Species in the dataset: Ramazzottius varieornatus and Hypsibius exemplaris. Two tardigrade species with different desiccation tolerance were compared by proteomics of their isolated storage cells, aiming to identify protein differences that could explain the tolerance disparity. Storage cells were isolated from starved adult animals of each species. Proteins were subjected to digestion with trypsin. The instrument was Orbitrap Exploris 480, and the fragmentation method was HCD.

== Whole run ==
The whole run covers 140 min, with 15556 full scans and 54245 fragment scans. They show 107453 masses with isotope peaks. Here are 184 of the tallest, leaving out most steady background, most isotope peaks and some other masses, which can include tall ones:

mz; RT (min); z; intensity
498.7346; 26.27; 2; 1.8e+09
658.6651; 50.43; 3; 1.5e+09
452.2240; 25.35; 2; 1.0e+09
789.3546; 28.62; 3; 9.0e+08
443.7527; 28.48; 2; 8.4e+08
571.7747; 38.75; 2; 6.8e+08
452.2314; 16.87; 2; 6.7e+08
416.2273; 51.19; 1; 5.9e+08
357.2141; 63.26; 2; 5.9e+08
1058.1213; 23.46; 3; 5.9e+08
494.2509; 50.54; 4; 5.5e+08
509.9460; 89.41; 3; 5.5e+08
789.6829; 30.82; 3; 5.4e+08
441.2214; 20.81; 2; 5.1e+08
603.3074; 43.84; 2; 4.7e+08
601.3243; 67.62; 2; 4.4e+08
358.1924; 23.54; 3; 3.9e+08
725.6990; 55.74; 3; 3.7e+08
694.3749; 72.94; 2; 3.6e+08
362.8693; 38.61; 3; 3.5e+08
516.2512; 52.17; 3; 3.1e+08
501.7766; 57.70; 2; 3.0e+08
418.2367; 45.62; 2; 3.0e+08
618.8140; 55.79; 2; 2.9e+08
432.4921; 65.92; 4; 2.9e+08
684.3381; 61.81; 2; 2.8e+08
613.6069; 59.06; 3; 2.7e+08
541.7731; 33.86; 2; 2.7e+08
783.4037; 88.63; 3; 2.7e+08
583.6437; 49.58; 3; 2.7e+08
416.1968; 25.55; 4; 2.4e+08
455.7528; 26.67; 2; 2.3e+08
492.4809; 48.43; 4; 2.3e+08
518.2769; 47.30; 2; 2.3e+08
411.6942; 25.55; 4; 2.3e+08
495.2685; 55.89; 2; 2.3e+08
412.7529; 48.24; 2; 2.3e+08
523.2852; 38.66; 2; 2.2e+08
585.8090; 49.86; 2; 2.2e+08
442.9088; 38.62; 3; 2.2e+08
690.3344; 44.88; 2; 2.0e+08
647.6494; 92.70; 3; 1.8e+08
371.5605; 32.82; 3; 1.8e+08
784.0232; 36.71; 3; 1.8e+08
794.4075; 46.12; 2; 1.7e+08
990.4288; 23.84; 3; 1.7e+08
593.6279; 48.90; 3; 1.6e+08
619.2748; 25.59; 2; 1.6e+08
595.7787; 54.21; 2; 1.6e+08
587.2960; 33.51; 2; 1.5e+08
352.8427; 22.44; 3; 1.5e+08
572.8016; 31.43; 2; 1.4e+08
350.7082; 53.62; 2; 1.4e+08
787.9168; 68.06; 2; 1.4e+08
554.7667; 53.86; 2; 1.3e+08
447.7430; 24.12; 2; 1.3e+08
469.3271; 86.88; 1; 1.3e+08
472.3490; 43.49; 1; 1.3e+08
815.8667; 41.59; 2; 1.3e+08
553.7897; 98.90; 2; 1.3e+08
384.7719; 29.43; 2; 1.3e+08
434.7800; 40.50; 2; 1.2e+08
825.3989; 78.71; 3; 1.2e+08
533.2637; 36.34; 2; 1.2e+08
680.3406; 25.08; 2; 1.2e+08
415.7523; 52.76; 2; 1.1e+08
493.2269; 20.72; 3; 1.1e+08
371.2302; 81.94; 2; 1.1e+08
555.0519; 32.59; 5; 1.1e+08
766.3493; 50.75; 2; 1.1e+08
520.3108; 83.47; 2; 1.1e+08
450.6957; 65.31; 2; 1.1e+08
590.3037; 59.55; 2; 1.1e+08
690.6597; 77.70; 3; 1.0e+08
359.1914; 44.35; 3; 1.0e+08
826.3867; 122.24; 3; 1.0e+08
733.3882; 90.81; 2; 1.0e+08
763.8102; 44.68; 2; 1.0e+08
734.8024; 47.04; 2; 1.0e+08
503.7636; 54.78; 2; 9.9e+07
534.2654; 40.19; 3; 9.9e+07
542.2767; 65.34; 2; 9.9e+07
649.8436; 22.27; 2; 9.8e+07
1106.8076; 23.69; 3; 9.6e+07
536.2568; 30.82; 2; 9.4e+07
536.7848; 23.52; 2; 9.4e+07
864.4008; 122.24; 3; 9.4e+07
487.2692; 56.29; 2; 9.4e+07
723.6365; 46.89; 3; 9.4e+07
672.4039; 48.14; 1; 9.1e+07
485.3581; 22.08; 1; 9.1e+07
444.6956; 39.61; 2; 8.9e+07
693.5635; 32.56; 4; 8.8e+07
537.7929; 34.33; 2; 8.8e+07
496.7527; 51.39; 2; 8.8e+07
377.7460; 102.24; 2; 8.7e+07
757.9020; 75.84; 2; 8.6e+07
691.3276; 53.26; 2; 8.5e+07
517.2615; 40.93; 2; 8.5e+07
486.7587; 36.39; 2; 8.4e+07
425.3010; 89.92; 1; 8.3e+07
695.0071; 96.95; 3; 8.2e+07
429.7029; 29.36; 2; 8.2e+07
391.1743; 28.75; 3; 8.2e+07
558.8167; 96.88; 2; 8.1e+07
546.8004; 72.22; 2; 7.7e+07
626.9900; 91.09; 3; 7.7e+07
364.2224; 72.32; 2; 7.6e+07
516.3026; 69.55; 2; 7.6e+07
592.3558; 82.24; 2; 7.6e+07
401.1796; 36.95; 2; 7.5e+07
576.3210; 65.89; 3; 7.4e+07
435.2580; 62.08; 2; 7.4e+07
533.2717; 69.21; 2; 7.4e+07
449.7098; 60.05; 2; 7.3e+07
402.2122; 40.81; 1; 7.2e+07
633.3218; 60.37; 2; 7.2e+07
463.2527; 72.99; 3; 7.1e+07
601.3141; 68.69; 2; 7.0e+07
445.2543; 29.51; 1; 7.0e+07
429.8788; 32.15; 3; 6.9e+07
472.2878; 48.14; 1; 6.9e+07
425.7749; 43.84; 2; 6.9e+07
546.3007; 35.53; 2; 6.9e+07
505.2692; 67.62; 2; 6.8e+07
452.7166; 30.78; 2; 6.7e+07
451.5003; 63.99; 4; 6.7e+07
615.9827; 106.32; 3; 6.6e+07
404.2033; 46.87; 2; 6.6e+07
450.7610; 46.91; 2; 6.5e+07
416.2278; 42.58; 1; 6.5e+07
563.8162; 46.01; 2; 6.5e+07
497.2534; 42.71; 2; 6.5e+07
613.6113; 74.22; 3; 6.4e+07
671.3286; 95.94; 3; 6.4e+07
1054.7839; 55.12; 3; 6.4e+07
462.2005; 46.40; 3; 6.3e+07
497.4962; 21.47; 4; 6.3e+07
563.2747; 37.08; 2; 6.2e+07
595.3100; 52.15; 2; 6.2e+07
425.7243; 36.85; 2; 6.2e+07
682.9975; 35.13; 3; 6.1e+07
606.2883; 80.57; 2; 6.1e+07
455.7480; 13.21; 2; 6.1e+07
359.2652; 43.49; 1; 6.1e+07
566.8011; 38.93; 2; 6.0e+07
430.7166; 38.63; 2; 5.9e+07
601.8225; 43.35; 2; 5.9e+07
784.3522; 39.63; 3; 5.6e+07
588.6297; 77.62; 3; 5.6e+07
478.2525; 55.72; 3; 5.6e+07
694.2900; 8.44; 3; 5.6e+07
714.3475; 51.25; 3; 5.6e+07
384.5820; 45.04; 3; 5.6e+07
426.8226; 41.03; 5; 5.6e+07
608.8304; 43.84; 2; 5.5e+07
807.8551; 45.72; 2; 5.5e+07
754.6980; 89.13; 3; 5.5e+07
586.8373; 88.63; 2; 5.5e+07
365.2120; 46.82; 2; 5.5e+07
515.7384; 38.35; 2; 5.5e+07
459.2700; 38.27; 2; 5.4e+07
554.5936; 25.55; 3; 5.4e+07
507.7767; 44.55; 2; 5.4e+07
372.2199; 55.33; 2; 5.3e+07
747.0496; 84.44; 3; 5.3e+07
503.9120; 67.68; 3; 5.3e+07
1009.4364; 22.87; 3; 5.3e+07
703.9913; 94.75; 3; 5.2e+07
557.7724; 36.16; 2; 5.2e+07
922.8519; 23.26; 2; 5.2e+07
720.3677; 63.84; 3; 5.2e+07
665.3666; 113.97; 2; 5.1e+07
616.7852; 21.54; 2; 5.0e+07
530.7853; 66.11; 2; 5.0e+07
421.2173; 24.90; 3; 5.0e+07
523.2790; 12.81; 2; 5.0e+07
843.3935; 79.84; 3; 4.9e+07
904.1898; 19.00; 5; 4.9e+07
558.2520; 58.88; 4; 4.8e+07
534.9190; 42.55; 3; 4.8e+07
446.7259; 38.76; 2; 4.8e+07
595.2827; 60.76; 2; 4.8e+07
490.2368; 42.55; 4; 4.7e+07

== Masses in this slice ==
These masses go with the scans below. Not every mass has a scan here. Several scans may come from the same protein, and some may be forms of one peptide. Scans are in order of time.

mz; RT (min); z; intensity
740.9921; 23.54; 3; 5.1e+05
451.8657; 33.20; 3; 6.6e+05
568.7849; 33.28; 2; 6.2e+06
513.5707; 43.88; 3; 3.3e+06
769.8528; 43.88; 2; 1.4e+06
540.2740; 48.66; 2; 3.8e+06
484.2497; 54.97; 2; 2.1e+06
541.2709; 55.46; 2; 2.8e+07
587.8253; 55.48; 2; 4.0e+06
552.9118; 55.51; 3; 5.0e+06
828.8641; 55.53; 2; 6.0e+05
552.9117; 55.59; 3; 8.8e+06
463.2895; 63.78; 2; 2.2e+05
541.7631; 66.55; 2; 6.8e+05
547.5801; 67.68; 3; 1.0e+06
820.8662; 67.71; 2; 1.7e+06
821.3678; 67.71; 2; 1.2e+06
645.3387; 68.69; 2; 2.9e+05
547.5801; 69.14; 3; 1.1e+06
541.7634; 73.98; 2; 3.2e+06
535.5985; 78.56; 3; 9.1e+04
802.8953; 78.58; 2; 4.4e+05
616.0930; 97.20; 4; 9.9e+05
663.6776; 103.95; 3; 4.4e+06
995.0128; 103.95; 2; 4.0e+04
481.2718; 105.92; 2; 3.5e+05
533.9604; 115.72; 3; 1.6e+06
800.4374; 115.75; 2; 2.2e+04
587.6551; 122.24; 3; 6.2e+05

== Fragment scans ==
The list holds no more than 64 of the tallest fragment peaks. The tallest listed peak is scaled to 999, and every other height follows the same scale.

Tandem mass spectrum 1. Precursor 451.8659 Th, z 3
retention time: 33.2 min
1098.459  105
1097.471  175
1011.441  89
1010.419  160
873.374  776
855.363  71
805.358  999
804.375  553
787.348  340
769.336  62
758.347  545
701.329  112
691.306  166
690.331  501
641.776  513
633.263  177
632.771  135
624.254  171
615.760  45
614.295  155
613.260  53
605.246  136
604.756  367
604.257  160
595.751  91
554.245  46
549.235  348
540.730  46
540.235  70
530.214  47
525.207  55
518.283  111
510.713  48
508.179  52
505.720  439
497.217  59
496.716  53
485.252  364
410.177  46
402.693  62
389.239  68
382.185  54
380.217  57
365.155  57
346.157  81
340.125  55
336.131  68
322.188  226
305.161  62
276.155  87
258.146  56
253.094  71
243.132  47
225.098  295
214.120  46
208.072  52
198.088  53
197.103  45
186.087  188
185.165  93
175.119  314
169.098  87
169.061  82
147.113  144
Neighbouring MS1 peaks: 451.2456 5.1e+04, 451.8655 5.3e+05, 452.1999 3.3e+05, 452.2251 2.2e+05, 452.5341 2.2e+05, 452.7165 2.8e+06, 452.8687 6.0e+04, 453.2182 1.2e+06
Peak annotations: 175.119 is y1, 322.188 is y2, 485.252 is y3, 243.132 is y3++, 614.295 is y4, 701.329 is y5, 758.347 is y6, 873.374 is y7, 505.720 is y8++, 1097.471 is y9, 549.235 is y9++, 613.260 is y10++, 641.776 is y11++, 305.161 is y2-NH3, 855.363 is y7-H2O, 496.716 is y8-H2O++, 540.235 is y9-H2O++, 604.257 is y10-H2O++, 604.756 is y10-NH3++, 632.771 is y11-H2O++, 633.263 is y11-NH3++, 186.087 is GQ internal, 197.103 is SH-CO internal, 225.098 is SH internal, 253.094 is HD internal, 340.125 is SHD internal, 410.177 is GQSH internal, 497.217 is y8-H2O++ iso1
Call: AGQSHDGSEYFR
Confidence: confident
From: Vitellogenin domain-containing protein (RvY_01091-1, A0A1D1UL60)

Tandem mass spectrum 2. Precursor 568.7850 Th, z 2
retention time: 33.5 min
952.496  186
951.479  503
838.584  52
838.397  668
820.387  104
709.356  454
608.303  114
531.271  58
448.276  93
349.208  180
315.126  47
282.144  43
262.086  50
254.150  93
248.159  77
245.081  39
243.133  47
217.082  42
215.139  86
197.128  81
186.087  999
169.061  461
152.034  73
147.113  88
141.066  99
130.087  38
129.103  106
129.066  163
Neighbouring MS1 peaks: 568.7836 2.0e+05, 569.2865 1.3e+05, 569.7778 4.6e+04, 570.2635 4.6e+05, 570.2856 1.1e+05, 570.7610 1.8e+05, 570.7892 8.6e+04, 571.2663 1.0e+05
Peak annotations: 147.113 is y1, 248.159 is y2, 349.208 is y3, 448.276 is y4, 608.303 is y5, 709.356 is y6, 838.397 is y7, 951.479 is y8, 186.087 is b2, 129.103 is y1-H2O, 130.087 is y1-NH3, 820.387 is y7-H2O, 531.271 is y9-H2O++, 169.061 is b2-NH3, 282.144 is b3-NH3, 215.139 is IE-CO internal, 243.133 is IE internal, 262.086 is TC(cam) internal
Call: GQIETC(cam)VTTK
Confidence: confident
From: Vitellogenin domain-containing protein (RvY_01091-1, A0A1D1UL60)

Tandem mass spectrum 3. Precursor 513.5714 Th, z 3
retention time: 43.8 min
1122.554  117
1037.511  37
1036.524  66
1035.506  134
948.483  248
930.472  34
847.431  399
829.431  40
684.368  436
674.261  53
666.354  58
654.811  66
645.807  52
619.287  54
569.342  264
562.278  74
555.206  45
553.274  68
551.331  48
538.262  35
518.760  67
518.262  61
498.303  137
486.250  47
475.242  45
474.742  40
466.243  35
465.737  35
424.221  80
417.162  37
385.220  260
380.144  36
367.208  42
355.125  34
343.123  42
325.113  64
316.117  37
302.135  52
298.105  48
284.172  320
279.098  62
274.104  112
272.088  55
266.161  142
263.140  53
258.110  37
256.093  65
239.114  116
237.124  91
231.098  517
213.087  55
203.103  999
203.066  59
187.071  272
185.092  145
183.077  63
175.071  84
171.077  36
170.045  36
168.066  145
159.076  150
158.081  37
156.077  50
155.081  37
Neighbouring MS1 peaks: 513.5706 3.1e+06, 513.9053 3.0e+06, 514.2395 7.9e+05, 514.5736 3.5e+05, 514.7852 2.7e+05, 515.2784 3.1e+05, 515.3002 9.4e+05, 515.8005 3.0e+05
Peak annotations: 284.172 is y2, 385.220 is y3, 498.303 is y4, 569.342 is y5, 684.368 is y6, 847.431 is y7, 424.221 is y7++, 948.483 is y8, 474.742 is y8++, 1035.506 is y9, 518.262 is y9++, 1122.554 is y10, 619.287 is y11++, 654.811 is y12++, 231.098 is b2, 302.135 is b3, 417.162 is b4, 266.161 is y2-H2O, 367.208 is y3-H2O, 551.331 is y5-H2O, 666.354 is y6-H2O, 829.431 is y7-H2O, 930.472 is y8-H2O, 465.737 is y8-H2O++, 645.807 is y12-H2O++, 213.087 is b2-H2O, 674.261 is b7-H2O, 203.103 is a2, 159.076 is AD-CO internal, 175.071 is SS internal, 187.071 is AD internal, 203.066 is DS internal, 239.114 is TH internal, 256.093 is ADS-H2O internal, 274.104 is ADS internal, 279.098 is YD internal, 380.144 is TYD internal, 466.243 is y8-H2O++ iso1, 475.242 is y8++ iso1, 518.760 is y9++ iso1
Call: TEADSSTYDALTHK
Confidence: confident
From: Vitellogenin domain-containing protein (RvY_01091-1, A0A1D1UL60)

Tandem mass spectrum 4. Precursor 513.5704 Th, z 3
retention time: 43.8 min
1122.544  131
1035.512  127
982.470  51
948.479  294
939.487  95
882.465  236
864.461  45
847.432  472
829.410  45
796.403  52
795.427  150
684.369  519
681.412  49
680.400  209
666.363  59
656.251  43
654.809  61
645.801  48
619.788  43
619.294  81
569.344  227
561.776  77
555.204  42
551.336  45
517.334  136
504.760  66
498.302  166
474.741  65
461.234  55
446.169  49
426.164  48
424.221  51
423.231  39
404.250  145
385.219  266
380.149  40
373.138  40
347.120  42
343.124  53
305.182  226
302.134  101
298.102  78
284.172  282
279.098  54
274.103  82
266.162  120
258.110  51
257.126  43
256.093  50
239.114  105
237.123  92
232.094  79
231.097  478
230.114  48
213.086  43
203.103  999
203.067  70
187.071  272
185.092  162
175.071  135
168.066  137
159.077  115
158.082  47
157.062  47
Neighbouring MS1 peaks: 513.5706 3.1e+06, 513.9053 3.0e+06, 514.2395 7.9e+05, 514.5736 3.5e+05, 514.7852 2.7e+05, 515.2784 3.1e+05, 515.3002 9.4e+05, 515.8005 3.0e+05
Same precursor as scan 3 and at about the same time. Shared peaks include that scan's y7, y7++, y8, y8++, y9, y10, y11++ and y12++.
Peak annotations: 284.172 is y2, 385.219 is y3, 498.302 is y4, 569.344 is y5, 684.369 is y6, 847.432 is y7, 424.221 is y7++, 948.479 is y8, 474.741 is y8++, 1035.512 is y9, 1122.544 is y10, 561.776 is y10++, 619.294 is y11++, 654.809 is y12++, 231.097 is b2, 302.134 is b3, 266.162 is y2-H2O, 551.336 is y5-H2O, 666.363 is y6-H2O, 829.410 is y7-H2O, 645.801 is y12-H2O++, 213.086 is b2-H2O, 203.103 is a2, 157.062 is SS-H2O internal, 159.077 is AD-CO internal, 175.071 is SS internal, 187.071 is AD internal, 203.067 is DS internal, 239.114 is TH internal, 256.093 is ADS-H2O internal, 274.103 is ADS internal, 279.098 is YD internal, 380.149 is TYD internal
Call: TEADSSTYDALTHK
Confidence: confident
From: Vitellogenin domain-containing protein (RvY_01091-1, A0A1D1UL60)

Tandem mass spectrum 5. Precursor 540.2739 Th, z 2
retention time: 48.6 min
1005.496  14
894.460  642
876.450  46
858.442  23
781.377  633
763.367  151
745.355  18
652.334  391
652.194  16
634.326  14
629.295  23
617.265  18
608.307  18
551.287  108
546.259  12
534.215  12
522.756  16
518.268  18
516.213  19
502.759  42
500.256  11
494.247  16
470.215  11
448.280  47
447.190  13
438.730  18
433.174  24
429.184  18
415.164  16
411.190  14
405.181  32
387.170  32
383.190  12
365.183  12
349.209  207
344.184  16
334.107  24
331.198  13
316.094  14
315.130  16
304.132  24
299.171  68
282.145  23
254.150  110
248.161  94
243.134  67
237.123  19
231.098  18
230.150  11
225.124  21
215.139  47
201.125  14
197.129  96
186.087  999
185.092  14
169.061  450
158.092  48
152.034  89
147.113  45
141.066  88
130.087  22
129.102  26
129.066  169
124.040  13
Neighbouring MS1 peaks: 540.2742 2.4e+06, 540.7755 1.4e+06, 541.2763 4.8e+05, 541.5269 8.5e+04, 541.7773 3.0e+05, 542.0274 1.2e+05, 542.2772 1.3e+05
Against scan 2, the neutral mass is about 57.02 Da lighter. Shared peaks include that scan's b2, y1, y2, y3 and y4. Moved by the same mass: that scan's y5 to 551.287, y6 to 652.334, y7 to 781.377, y8 to 894.460.
Peak annotations: 147.113 is y1, 248.161 is y2, 349.209 is y3, 448.280 is y4, 551.287 is y5, 652.334 is y6, 781.377 is y7, 894.460 is y8, 186.087 is b2, 299.171 is b3, 129.102 is y1-H2O, 130.087 is y1-NH3, 230.150 is y2-H2O, 331.198 is y3-H2O, 634.326 is y6-H2O, 763.367 is y7-H2O, 876.450 is y8-H2O, 438.730 is y8-H2O++, 1005.496 is y9-NH3, 502.759 is y9-H2O++, 169.061 is b2-NH3, 282.145 is b3-NH3, 411.190 is b4-NH3, 158.092 is a2, 201.125 is VT internal, 215.139 is IE-CO internal, 225.124 is IE-H2O internal, 231.098 is ET internal, 243.134 is IE internal, 304.132 is TCV internal, 316.094 is ETC-H2O internal, 334.107 is ETC internal, 344.184 is IET internal, 405.181 is TCVT internal, 433.174 is ETCV internal, 447.190 is IETC internal
Call: GQIETCVTTK
Confidence: confident
From: Vitellogenin domain-containing protein (RvY_01091-1, A0A1D1UL60)

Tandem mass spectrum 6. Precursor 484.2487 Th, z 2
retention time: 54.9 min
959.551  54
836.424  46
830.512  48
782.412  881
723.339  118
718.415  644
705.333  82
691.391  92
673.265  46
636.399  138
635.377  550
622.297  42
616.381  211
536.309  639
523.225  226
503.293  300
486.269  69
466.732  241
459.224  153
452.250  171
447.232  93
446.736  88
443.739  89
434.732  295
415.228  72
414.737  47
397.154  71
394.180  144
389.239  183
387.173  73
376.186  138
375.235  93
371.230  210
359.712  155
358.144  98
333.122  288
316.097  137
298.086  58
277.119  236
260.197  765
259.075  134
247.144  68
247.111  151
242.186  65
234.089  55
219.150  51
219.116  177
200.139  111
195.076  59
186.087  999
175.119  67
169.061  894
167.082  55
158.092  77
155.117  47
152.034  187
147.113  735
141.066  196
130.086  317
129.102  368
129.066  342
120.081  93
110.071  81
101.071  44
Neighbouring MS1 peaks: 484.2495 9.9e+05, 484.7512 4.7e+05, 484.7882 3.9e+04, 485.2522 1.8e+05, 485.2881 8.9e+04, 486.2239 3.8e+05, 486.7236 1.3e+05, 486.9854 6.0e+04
Peak annotations: 147.113 is y1, 260.197 is y2, 389.239 is y3, 536.309 is y4, 635.377 is y5, 782.412 is y6, 186.087 is b2, 333.122 is b3, 129.102 is y1-H2O, 130.086 is y1-NH3, 242.186 is y2-H2O, 371.230 is y3-H2O, 718.415 is y6-CH4SO, 446.736 is y7-H2O++, 169.061 is b2-NH3, 316.097 is b3-NH3, 158.092 is a2, 452.250 is p-CH4SO++, 219.116 is M(ox)V-CO internal, 219.150 is VF-CO internal, 247.111 is M(ox)V internal, 247.144 is VF internal, 277.119 is FE internal, 376.186 is VFE internal, 394.180 is M(ox)VF internal, 523.225 is M(ox)VFE internal, 101.071 is imm. Q, 120.081 is imm. F
Call: GQM(ox)VFEIK
Confidence: confident
From: Vitellogenin domain-containing protein (RvY_01091-1, A0A1D1UL60)

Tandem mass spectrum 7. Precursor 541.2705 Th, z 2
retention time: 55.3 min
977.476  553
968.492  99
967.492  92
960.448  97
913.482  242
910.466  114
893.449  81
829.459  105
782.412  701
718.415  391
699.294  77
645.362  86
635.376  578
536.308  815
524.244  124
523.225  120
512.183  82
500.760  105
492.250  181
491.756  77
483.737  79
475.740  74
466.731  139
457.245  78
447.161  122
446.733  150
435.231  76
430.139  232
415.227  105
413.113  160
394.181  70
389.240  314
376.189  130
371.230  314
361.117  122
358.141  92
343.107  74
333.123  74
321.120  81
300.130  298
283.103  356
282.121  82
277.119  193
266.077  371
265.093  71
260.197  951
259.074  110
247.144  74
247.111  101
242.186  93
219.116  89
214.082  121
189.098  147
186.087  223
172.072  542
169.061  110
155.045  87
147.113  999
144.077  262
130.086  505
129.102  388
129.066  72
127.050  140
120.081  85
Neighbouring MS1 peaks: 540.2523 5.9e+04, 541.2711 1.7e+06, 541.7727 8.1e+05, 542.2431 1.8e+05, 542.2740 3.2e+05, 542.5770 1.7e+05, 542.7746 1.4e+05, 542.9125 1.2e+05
Relative to scan 6, the neutral mass is about 114.04 Da heavier. The peaks in common include scan 6's y1, y2, y3, y4, y5 and y6. Shifted by that mass: scan 6's b2 to 300.130 (b3 here), b3 to 447.161 (b4 here).
Peak annotations: 147.113 is y1, 260.197 is y2, 389.240 is y3, 536.308 is y4, 635.376 is y5, 782.412 is y6, 910.466 is y7, 967.492 is y8, 172.072 is b2, 300.130 is b3, 447.161 is b4, 129.102 is y1-H2O, 130.086 is y1-NH3, 242.186 is y2-H2O, 371.230 is y3-H2O, 718.415 is y6-CH4SO, 893.449 is y7-NH3, 446.733 is y7-H2O++, 475.740 is y8-NH3++, 155.045 is b2-NH3, 282.121 is b3-H2O, 283.103 is b3-NH3, 430.139 is b4-NH3, 144.077 is a2, 186.087 is GQ internal, 219.116 is M(ox)V-CO internal, 247.111 is M(ox)V internal, 247.144 is VF internal, 277.119 is FE internal, 333.123 is GQM(ox) internal, 376.189 is VFE internal, 394.181 is M(ox)VF internal, 523.225 is M(ox)VFE internal, 120.081 is imm. F, 968.492 is y8 iso1
Call: NGQM(ox)VFEIK
Confidence: confident
From: Vitellogenin domain-containing protein (RvY_01091-1, A0A1D1UL60)

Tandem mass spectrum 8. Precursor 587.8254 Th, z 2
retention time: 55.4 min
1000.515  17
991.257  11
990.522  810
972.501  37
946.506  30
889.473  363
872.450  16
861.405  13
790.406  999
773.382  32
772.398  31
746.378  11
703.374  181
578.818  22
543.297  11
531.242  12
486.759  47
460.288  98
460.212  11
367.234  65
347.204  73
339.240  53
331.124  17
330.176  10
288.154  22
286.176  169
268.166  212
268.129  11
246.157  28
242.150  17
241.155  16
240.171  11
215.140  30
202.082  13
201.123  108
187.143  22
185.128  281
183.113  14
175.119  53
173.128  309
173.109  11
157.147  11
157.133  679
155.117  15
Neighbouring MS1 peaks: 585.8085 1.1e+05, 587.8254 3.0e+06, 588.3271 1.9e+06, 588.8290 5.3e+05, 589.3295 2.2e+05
Peak annotations: 175.119 is y1, 246.157 is y2, 347.204 is y3, 460.288 is y4, 703.374 is y6, 790.406 is y7, 889.473 is y8, 990.522 is y9, 185.128 is b2, 286.176 is b3, 330.176 is y3-NH3, 772.398 is y7-H2O, 773.382 is y7-NH3, 872.450 is y8-NH3, 486.759 is y9-H2O++, 543.297 is y10-H2O++, 268.166 is b3-H2O, 367.234 is b4-H2O, 157.133 is a2, 578.818 is p-H2O++, 173.128 is TV-CO internal, 183.113 is TV-H2O internal, 187.143 is IT-CO internal, 201.123 is TV internal, 202.082 is SN internal, 215.140 is IT internal, 288.154 is TVS internal, 331.124 is SNE internal
Call: AITVSNELTAR
Confidence: confident
From: Vitellogenin domain-containing protein (RvY_01091-1, A0A1D1UL60)

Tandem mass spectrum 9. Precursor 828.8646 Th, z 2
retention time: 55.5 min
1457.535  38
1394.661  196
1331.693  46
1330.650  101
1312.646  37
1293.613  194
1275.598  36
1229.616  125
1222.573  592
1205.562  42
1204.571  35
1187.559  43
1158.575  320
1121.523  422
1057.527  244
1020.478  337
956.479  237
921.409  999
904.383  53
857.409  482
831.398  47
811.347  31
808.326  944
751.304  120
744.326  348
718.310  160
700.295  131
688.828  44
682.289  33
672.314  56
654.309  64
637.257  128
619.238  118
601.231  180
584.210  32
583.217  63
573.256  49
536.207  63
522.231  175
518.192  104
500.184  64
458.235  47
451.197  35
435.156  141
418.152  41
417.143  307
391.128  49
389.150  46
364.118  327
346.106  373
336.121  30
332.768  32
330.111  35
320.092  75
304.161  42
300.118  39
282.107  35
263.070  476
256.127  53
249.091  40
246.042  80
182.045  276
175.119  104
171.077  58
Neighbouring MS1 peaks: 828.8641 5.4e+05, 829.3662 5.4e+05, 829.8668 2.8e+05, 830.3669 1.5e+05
Peak annotations: 175.119 is y1, 304.161 is y2, 451.197 is y3, 522.231 is y4, 751.304 is y6, 808.326 is y7, 921.409 is y8, 1121.523 is y10, 1222.573 is y11, 1293.613 is y12, 1394.661 is y13, 263.070 is b2, 364.118 is b3, 435.156 is b4, 536.207 is b5, 458.235 is y4-CH4SO, 744.326 is y7-CH4SO, 857.409 is y8-CH4SO, 904.383 is y8-NH3, 956.479 is y9-CH4SO, 1057.527 is y10-CH4SO, 1158.575 is y11-CH4SO, 1204.571 is y11-H2O, 1229.616 is y12-CH4SO, 1275.598 is y12-H2O, 688.828 is y13-H2O++, 300.118 is b3-CH4SO, 346.106 is b3-H2O, 417.143 is b4-H2O, 518.192 is b5-H2O, 573.256 is b6-CH4SO, 619.238 is b6-H2O, 718.310 is b7-H2O, 831.398 is b8-H2O, 336.121 is a3, 249.091 is M(ox)T internal
Call: DM(ox)TATTVLGNDAM(ox)ER
Confidence: confident
From: Vitellogenin domain-containing protein (RvY_01091-1, A0A1D1UL60)

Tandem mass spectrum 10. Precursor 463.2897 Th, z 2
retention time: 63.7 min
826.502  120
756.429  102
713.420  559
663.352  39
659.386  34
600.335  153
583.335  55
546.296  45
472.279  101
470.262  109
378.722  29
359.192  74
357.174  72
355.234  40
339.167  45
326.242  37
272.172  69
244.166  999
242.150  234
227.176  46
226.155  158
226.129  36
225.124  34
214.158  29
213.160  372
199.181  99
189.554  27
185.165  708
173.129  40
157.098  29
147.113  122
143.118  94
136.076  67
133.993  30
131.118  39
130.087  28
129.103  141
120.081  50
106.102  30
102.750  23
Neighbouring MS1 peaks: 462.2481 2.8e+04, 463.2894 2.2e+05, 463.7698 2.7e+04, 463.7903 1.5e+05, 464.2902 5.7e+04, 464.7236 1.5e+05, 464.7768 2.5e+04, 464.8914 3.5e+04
Peak annotations: 147.113 is y1, 244.166 is y2, 359.192 is y3, 472.279 is y4, 600.335 is y5, 713.420 is y6, 826.502 is y7, 213.160 is b2, 326.242 is b3, 129.103 is y1-H2O, 130.087 is y1-NH3, 226.155 is y2-H2O, 185.165 is a2, 199.181 is LL-CO internal, 227.176 is LL internal, 242.150 is LQ internal, 355.234 is LLQ internal, 357.174 is QID internal, 470.262 is LQID internal
Call: VLLQIDPK
Confidence: confident
From: Vitellogenin domain-containing protein (RvY_01091-1, A0A1D1UL60)

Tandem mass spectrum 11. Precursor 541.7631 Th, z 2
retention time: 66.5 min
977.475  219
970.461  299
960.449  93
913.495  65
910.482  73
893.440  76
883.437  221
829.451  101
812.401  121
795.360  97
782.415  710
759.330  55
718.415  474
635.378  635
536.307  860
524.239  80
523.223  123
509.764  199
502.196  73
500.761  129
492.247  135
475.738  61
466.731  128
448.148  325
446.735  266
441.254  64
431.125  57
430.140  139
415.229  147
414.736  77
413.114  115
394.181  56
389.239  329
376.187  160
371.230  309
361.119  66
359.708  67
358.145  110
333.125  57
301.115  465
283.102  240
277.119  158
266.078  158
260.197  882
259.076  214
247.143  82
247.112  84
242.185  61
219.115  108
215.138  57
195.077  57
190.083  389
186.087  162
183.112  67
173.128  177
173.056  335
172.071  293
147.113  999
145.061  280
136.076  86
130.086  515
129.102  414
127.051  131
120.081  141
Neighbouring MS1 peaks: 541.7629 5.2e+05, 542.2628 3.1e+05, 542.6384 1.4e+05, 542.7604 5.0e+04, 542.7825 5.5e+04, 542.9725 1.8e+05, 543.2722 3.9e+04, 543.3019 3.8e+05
Against scan 7, this peptide measures about 0.99 Da heavier. Recurring here: scan 7's y1, y2, y3, y4, y5 and y6. Shifted by that mass: scan 7's b2 to 173.056, b3 to 301.115, b4 to 448.148.
Peak annotations: 147.113 is y1, 260.197 is y2, 389.239 is y3, 536.307 is y4, 635.378 is y5, 782.415 is y6, 173.056 is b2, 301.115 is b3, 448.148 is b4, 129.102 is y1-H2O, 130.086 is y1-NH3, 242.185 is y2-H2O, 371.230 is y3-H2O, 718.415 is y6-CH4SO, 893.440 is y7-NH3, 446.735 is y7-H2O++, 475.738 is y8-NH3++, 283.102 is b3-H2O, 430.140 is b4-H2O, 431.125 is b4-NH3, 759.330 is b7-CH4SO, 145.061 is a2, 509.764 is p-CH4SO++, 186.087 is GQ internal, 219.115 is M(ox)V-CO internal, 247.112 is M(ox)V internal, 247.143 is VF internal, 277.119 is FE internal, 333.125 is GQM(ox) internal, 376.187 is VFE internal, 394.181 is M(ox)VF internal, 523.223 is M(ox)VFE internal, 120.081 is imm. F
Call: N(deam)GQM(ox)VFEIK
Confidence: confident
From: Vitellogenin domain-containing protein (RvY_01091-1, A0A1D1UL60)

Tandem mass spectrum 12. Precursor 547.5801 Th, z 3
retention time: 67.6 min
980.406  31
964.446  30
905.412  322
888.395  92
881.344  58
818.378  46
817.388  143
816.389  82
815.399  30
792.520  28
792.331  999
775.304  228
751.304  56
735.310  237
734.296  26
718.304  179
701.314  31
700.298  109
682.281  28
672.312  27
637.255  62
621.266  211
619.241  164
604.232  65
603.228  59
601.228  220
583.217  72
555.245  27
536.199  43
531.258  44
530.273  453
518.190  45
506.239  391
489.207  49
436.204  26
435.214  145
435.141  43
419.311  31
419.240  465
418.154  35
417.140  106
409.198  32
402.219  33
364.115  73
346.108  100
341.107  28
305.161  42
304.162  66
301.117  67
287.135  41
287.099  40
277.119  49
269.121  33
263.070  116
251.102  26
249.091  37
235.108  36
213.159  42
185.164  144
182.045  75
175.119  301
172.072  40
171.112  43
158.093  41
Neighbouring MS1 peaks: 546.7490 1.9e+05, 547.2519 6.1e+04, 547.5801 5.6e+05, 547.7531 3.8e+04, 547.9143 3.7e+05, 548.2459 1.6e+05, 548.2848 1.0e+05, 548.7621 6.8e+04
Relative to scan 9, this peptide measures about 16.00 Da lighter. The peaks in common include that scan's b2, b3, b5, y1 and y2. Shifted by that mass: that scan's y4 to 506.239, y6 to 735.310, y7 to 792.331, y8 to 905.412.
Peak annotations: 175.119 is y1, 304.162 is y2, 506.239 is y4, 621.266 is y5, 735.310 is y6, 792.331 is y7, 905.412 is y8, 263.070 is b2, 364.115 is b3, 536.199 is b5, 637.255 is b6, 158.093 is y1-NH3, 287.135 is y2-NH3, 489.207 is y4-NH3, 604.232 is y5-NH3, 775.304 is y7-NH3, 346.108 is b3-H2O, 417.140 is b4-H2O, 518.190 is b5-H2O, 619.241 is b6-H2O, 718.304 is b7-H2O, 171.112 is LG internal, 172.072 is GN internal, 185.164 is VL-CO internal, 213.159 is VL internal, 249.091 is M(ox)T internal, 287.099 is GND internal, 301.117 is NDA internal
Call: DM(ox)TATTVLGNDAMER
Confidence: confident
From: Vitellogenin domain-containing protein (RvY_01091-1, A0A1D1UL60)

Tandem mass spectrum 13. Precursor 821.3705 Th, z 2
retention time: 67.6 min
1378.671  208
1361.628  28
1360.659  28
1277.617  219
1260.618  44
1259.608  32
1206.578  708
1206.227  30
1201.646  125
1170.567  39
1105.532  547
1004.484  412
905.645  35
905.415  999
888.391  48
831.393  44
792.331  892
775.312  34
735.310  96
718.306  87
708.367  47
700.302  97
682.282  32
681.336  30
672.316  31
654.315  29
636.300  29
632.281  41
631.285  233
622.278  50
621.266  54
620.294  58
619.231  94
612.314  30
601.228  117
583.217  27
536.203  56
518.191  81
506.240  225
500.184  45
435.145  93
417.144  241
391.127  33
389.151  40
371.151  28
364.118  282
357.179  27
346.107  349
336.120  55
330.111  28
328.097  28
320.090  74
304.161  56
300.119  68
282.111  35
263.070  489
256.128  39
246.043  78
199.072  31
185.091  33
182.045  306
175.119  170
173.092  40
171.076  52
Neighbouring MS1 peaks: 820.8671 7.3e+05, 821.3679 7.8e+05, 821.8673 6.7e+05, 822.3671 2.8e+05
Peak annotations: 175.119 is y1, 304.161 is y2, 506.240 is y4, 621.266 is y5, 735.310 is y6, 792.331 is y7, 905.415 is y8, 1004.484 is y9, 1105.532 is y10, 1206.578 is y11, 1277.617 is y12, 1378.671 is y13, 263.070 is b2, 364.118 is b3, 536.203 is b5, 775.312 is y7-NH3, 888.391 is y8-NH3, 1259.608 is y12-H2O, 1360.659 is y13-H2O, 1361.628 is y13-NH3, 199.072 is b2-CH4SO, 300.119 is b3-CH4SO, 346.107 is b3-H2O, 417.144 is b4-H2O, 518.191 is b5-H2O, 672.316 is b7-CH4SO, 718.306 is b7-H2O, 831.393 is b8-H2O, 336.120 is a3, 173.092 is TA internal, 1260.618 is y12-H2O iso1
Call: DM(ox)TATTVLGNDAMER selected as M+1
Confidence: confident
From: Vitellogenin domain-containing protein (RvY_01091-1, A0A1D1UL60)

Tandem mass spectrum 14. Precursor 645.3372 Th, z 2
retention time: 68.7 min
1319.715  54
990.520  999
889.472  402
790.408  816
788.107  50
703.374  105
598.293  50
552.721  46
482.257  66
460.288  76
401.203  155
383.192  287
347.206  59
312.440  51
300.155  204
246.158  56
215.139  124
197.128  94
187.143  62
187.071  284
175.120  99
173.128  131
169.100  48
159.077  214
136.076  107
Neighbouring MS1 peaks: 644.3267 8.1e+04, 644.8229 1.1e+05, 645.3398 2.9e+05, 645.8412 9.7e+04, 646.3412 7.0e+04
Compared with scan 8, the neutral mass is about 115.02 Da heavier. Shared peaks include that scan's y1, y2, y3, y4, y6, y7, y8 and y9. Moved by the same mass: scan 8's b2 to 300.155 (b3 here), b3 to 401.203 (b4 here).
Peak annotations: 175.120 is y1, 246.158 is y2, 347.206 is y3, 460.288 is y4, 703.374 is y6, 790.408 is y7, 889.472 is y8, 990.520 is y9, 187.071 is b2, 300.155 is b3, 401.203 is b4, 383.192 is b4-H2O, 482.257 is b5-H2O, 159.077 is a2, 187.143 is IT-CO internal, 197.128 is IT-H2O internal, 215.139 is IT internal
Call: DAITVSNELTAR
Confidence: confident
From: Vitellogenin domain-containing protein (RvY_01091-1, A0A1D1UL60)

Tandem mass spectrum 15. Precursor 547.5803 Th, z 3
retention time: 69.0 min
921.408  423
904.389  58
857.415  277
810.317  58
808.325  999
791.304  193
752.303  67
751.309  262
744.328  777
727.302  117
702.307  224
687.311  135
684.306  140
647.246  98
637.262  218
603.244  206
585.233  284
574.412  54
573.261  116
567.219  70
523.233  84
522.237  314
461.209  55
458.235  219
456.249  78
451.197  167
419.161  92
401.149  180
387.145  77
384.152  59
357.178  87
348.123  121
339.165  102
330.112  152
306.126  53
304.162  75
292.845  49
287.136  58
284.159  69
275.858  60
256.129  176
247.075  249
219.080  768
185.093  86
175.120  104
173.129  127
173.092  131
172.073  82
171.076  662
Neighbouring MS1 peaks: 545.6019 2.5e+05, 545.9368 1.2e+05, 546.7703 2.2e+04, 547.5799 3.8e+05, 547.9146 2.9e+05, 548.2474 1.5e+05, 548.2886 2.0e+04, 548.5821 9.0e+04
Compared with scan 9, the neutral mass is about 16.00 Da lighter. The peaks in common include scan 9's y1, y2, y3, y4, y6, y7 and y8. Moved by the same mass: that scan's b2 to 247.075, b3 to 348.123, b4 to 419.161.
Peak annotations: 175.120 is y1, 304.162 is y2, 451.197 is y3, 522.237 is y4, 637.262 is y5, 751.309 is y6, 808.325 is y7, 921.408 is y8, 461.209 is y8++, 247.075 is b2, 348.123 is b3, 419.161 is b4, 287.136 is y2-NH3, 458.235 is y4-CH4SO, 573.261 is y5-CH4SO, 687.311 is y6-CH4SO, 744.328 is y7-CH4SO, 791.304 is y7-NH3, 857.415 is y8-CH4SO, 904.389 is y8-NH3, 330.112 is b3-H2O, 401.149 is b4-H2O, 603.244 is b6-H2O, 702.307 is b7-H2O, 219.080 is a2, 172.073 is GN internal, 173.092 is TA internal
Call: DMTATTVLGNDAM(ox)ER
Confidence: confident
From: Vitellogenin domain-containing protein (RvY_01091-1, A0A1D1UL60)

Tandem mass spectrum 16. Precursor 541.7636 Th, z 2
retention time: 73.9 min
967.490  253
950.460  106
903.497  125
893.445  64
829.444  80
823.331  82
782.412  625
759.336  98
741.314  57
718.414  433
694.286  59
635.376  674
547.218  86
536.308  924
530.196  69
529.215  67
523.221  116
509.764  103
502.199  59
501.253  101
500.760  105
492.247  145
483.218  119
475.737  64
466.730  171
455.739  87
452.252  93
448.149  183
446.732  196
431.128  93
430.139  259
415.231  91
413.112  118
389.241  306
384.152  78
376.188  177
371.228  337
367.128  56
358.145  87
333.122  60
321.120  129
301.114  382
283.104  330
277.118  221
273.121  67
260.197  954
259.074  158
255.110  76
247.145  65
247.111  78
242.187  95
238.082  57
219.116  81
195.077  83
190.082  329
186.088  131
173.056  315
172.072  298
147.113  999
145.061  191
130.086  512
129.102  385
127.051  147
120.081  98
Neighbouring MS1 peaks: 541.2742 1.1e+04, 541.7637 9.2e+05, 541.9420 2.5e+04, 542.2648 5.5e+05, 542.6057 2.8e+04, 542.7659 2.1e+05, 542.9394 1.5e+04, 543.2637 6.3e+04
The same precursor as scan 11, but 7 min later. The peaks in common include that scan's b3, b4, y1, y2, y3, y4, y5 and y6.
Peak annotations: 147.113 is y1, 260.197 is y2, 389.241 is y3, 536.308 is y4, 635.376 is y5, 782.412 is y6, 455.739 is y7++, 967.490 is y8, 173.056 is b2, 301.114 is b3, 448.149 is b4, 547.218 is b5, 694.286 is b6, 823.331 is b7, 129.102 is y1-H2O, 130.086 is y1-NH3, 242.187 is y2-H2O, 371.228 is y3-H2O, 718.414 is y6-CH4SO, 893.445 is y7-NH3, 446.732 is y7-H2O++, 903.497 is y8-CH4SO, 950.460 is y8-NH3, 475.737 is y8-NH3++, 283.104 is b3-H2O, 384.152 is b4-CH4SO, 430.139 is b4-H2O, 431.128 is b4-NH3, 483.218 is b5-CH4SO, 530.196 is b5-NH3, 759.336 is b7-CH4SO, 145.061 is a2, 273.121 is a3, 509.764 is p-CH4SO++, 186.088 is GQ internal, 219.116 is M(ox)V-CO internal, 247.111 is M(ox)V internal, 247.145 is VF internal, 277.118 is FE internal, 333.122 is GQM(ox) internal, 376.188 is VFE internal, 523.221 is M(ox)VFE internal, 120.081 is imm. F
Call: N(deam)GQM(ox)VFEIK
Confidence: confident
From: Vitellogenin domain-containing protein (RvY_01091-1, A0A1D1UL60)

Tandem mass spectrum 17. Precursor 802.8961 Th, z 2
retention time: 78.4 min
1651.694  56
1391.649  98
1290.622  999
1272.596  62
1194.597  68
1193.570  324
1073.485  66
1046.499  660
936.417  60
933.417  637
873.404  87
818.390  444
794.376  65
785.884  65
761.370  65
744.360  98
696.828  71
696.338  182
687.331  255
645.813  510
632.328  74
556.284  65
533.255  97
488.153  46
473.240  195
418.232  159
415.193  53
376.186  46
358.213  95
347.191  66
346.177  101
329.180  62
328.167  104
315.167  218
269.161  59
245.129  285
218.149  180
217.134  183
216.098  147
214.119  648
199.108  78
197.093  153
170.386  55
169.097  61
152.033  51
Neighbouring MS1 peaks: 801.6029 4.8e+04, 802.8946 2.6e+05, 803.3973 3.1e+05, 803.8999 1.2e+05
Peak annotations: 218.149 is y2, 347.191 is y3, 418.232 is y4, 533.255 is y5, 632.328 is y6, 761.370 is y7, 818.390 is y8, 933.417 is y9, 1046.499 is y10, 1193.570 is y11, 1290.622 is y12, 645.813 is y12++, 696.338 is y13++, 214.119 is b2, 315.167 is b3, 329.180 is y3-H2O, 1272.596 is y12-H2O, 687.331 is y13-H2O++, 744.360 is y14-H2O++, 197.093 is b2-NH3, 794.376 is p-NH3++, 199.108 is TP internal, 216.098 is NT internal, 217.134 is PF-CO internal, 245.129 is PF internal, 328.167 is TPF-H2O internal, 346.177 is TPF internal, 358.213 is PFL internal, 376.186 is FLD internal, 473.240 is PFLD internal
Call: VNTPFLDGEVDAEAK
Confidence: confident
From: Vitellogenin domain-containing protein (RvY_01091-1, A0A1D1UL60)

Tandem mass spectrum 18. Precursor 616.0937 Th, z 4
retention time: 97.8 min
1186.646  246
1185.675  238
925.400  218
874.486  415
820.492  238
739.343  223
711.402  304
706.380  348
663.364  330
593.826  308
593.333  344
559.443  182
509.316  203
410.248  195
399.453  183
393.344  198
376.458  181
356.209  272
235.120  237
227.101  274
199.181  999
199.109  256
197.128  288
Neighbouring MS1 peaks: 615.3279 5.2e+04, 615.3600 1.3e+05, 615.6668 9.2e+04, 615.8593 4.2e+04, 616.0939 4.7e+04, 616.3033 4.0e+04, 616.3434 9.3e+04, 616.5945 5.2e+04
Peak annotations: 711.402 is y6, 356.209 is y6++, 874.486 is y7, 1185.675 is y10, 593.333 is y10++, 706.380 is y12++, 199.181 is a2, 197.128 is VP internal, 199.109 is PT internal, 227.101 is PE internal, 235.120 is PH internal
Call: LLTFPHLEVPEPTIYHVSQIK
Confidence: tentative
From: Vitellogenin domain-containing protein (RvY_01091-1, A0A1D1UL60), if the peptide is right

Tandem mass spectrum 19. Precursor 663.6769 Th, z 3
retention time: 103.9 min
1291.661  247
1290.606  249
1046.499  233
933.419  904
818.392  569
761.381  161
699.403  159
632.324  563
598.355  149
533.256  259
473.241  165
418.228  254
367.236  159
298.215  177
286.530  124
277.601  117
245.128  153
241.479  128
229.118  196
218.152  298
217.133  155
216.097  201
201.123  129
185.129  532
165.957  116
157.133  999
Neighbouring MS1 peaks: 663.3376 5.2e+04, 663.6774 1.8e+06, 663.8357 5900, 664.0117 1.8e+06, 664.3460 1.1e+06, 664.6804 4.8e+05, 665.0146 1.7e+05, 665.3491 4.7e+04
Relative to scan 17, the neutral mass is about 384.23 Da heavier. Recurring here: scan 17's y4, y5, y6, y7, y8, y9, y10 and y12. Moved by the same mass: that scan's b2 to 598.355 (b6 here), b3 to 699.403 (b7 here).
Peak annotations: 218.152 is y2, 418.228 is y4, 533.256 is y5, 632.324 is y6, 761.381 is y7, 818.392 is y8, 933.419 is y9, 1046.499 is y10, 1290.606 is y12, 185.129 is b2, 298.215 is b3, 598.355 is b6, 699.403 is b7, 201.123 is y2-NH3, 367.236 is b4-H2O, 157.133 is a2, 216.097 is NT internal, 217.133 is PF-CO internal, 229.118 is LD internal, 245.128 is PF internal, 473.241 is PFLD internal
Call: AILSVNTPFLDGEVDAEAK
Confidence: confident
From: Vitellogenin domain-containing protein (RvY_01091-1, A0A1D1UL60)

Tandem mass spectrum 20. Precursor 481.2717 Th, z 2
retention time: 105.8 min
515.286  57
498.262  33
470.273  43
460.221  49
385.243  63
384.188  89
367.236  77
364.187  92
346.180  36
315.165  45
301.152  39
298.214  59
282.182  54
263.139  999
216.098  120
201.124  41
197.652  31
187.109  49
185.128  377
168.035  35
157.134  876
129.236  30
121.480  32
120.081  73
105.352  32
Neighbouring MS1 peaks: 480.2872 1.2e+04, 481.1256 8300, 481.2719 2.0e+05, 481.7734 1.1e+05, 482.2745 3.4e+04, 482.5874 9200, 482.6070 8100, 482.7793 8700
Peak annotations: 263.139 is y2, 364.187 is y3, 185.128 is b2, 298.214 is b3, 385.243 is b4, 346.180 is y3-H2O, 460.221 is y4-H2O, 367.236 is b4-H2O, 157.134 is a2, 187.109 is SV internal, 201.124 is LS internal, 216.098 is NT internal, 301.152 is SVN internal, 315.165 is VNT internal, 120.081 is imm. F
Call: AILSVNTPF
Confidence: confident
From: Vitellogenin domain-containing protein (RvY_01091-1, A0A1D1UL60)

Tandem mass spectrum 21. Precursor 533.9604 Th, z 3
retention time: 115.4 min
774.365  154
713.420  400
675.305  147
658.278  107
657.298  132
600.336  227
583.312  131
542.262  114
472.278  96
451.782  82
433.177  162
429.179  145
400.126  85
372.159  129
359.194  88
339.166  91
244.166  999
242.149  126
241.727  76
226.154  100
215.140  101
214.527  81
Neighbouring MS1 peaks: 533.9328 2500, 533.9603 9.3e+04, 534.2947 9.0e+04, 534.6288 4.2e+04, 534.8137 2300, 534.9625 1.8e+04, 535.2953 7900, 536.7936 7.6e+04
Against scan 10, this peptide measures about 674.29 Da heavier. Shared peaks include scan 10's y2, y3, y4, y5 and y6.
Peak annotations: 244.166 is y2, 359.194 is y3, 472.278 is y4, 600.336 is y5, 713.420 is y6, 675.305 is b6, 774.365 is b7, 226.154 is y2-H2O, 583.312 is y5-NH3, 372.159 is b3-H2O, 429.179 is b4-H2O, 542.262 is b5-H2O, 657.298 is b6-H2O, 215.140 is a2, 242.149 is LQ internal, 433.177 is M(ox)GLD internal
Call: EIM(ox)GLDVLLQIDPK
Confidence: confident
From: Vitellogenin domain-containing protein (RvY_01091-1, A0A1D1UL60)

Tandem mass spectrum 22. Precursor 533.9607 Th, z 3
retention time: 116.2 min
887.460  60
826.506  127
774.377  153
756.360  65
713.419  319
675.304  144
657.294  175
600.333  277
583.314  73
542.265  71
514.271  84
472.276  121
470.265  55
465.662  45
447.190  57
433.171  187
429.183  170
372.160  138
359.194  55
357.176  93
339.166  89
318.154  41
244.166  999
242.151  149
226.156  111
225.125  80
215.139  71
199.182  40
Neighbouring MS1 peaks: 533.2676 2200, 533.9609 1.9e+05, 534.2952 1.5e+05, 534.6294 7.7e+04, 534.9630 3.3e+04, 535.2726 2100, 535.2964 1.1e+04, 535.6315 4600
Same precursor as scan 21. Shared peaks include that scan's b6, b7, y2, y3, y4, y5 and y6.
Peak annotations: 244.166 is y2, 359.194 is y3, 472.276 is y4, 600.333 is y5, 713.419 is y6, 826.506 is y7, 447.190 is b4, 675.304 is b6, 774.377 is b7, 887.460 is b8, 226.156 is y2-H2O, 583.314 is y5-NH3, 225.125 is b2-H2O, 372.160 is b3-H2O, 429.183 is b4-H2O, 542.265 is b5-H2O, 657.294 is b6-H2O, 756.360 is b7-H2O, 215.139 is a2, 242.151 is LQ internal, 357.176 is QID internal, 470.265 is LQID internal
Call: EIM(ox)GLDVLLQIDPK
Confidence: confident
From: Vitellogenin domain-containing protein (RvY_01091-1, A0A1D1UL60)

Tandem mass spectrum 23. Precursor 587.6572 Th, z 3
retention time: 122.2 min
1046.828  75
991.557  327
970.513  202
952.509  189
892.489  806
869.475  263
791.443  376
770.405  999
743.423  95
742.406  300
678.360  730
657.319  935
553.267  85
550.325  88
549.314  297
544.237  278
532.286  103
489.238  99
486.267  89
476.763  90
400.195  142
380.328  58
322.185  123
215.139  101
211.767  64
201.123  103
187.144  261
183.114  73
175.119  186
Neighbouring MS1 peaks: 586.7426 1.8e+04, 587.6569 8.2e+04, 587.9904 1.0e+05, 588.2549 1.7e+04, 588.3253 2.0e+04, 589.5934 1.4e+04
Peak annotations: 175.119 is y1, 322.185 is y2, 549.314 is y4, 678.360 is y5, 791.443 is y6, 892.489 is y7, 991.557 is y8, 544.237 is b4, 657.319 is b5, 770.405 is b6, 869.475 is b7, 970.513 is b8, 532.286 is y4-NH3, 952.509 is b8-H2O, 476.763 is b8-H2O++, 742.406 is a6, 183.114 is VT-H2O internal, 187.144 is TI-CO internal, 201.123 is VT internal, 215.139 is TI internal
Call: REEELIVTIENIFR
Confidence: confident
From: Vitellogenin domain-containing protein (RvY_01091-1, A0A1D1UL60)

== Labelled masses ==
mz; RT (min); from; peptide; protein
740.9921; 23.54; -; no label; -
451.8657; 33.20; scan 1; AGQSHDGSEYFR; Vitellogenin domain-containing protein (A0A1D1UL60)
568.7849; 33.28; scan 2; GQIETC(cam)VTTK; Vitellogenin domain-containing protein (A0A1D1UL60)
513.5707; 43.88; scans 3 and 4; TEADSSTYDALTHK; Vitellogenin domain-containing protein (A0A1D1UL60)
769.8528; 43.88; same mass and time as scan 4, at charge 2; TEADSSTYDALTHK; Vitellogenin domain-containing protein (A0A1D1UL60)
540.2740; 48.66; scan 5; GQIETCVTTK; Vitellogenin domain-containing protein (A0A1D1UL60)
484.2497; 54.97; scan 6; GQM(ox)VFEIK; Vitellogenin domain-containing protein (A0A1D1UL60)
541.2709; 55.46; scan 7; NGQM(ox)VFEIK; Vitellogenin domain-containing protein (A0A1D1UL60)
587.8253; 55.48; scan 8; AITVSNELTAR; Vitellogenin domain-containing protein (A0A1D1UL60)
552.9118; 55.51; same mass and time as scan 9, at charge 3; DM(ox)TATTVLGNDAM(ox)ER; Vitellogenin domain-containing protein (A0A1D1UL60)
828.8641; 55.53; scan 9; DM(ox)TATTVLGNDAM(ox)ER; Vitellogenin domain-containing protein (A0A1D1UL60)
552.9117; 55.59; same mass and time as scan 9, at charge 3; DM(ox)TATTVLGNDAM(ox)ER; Vitellogenin domain-containing protein (A0A1D1UL60)
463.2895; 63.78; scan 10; VLLQIDPK; Vitellogenin domain-containing protein (A0A1D1UL60)
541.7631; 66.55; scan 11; N(deam)GQM(ox)VFEIK; Vitellogenin domain-containing protein (A0A1D1UL60)
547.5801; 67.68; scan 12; DM(ox)TATTVLGNDAMER; Vitellogenin domain-containing protein (A0A1D1UL60)
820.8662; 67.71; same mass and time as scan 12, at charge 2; DM(ox)TATTVLGNDAMER; Vitellogenin domain-containing protein (A0A1D1UL60)
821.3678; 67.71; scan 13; DM(ox)TATTVLGNDAMER selected as M+1; Vitellogenin domain-containing protein (A0A1D1UL60)
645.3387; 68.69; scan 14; DAITVSNELTAR; Vitellogenin domain-containing protein (A0A1D1UL60)
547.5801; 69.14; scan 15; DMTATTVLGNDAM(ox)ER; Vitellogenin domain-containing protein (A0A1D1UL60)
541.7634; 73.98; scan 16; N(deam)GQM(ox)VFEIK; Vitellogenin domain-containing protein (A0A1D1UL60)
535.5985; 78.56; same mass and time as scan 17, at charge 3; VNTPFLDGEVDAEAK; Vitellogenin domain-containing protein (A0A1D1UL60)
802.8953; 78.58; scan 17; VNTPFLDGEVDAEAK; Vitellogenin domain-containing protein (A0A1D1UL60)
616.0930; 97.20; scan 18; LLTFPHLEVPEPTIYHVSQIK (uncertain); Vitellogenin domain-containing protein (A0A1D1UL60), if the peptide is right
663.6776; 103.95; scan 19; AILSVNTPFLDGEVDAEAK; Vitellogenin domain-containing protein (A0A1D1UL60)
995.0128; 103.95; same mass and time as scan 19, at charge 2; AILSVNTPFLDGEVDAEAK; Vitellogenin domain-containing protein (A0A1D1UL60)
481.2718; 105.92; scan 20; AILSVNTPF; Vitellogenin domain-containing protein (A0A1D1UL60)
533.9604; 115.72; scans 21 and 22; EIM(ox)GLDVLLQIDPK; Vitellogenin domain-containing protein (A0A1D1UL60)
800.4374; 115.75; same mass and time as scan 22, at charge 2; EIM(ox)GLDVLLQIDPK; Vitellogenin domain-containing protein (A0A1D1UL60)
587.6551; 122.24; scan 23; REEELIVTIENIFR; Vitellogenin domain-containing protein (A0A1D1UL60)

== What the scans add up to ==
- Scans 1, 2, 3, 4, 5, 6, 7, 8, 9, 10, 11, 12, 13, 14, 15, 16, 17, 19, 20, 21, 22 and 23: 14 peptides of Vitellogenin domain-containing protein (RvY_01091-1, A0A1D1UL60). These scans cover residues 1702-1713, 1764-1788, 1807-1815, 1830-1844, 1893-1906, 1912-1930 and 1935-1958 of its 3233 residues. Scan 18 may belong here too.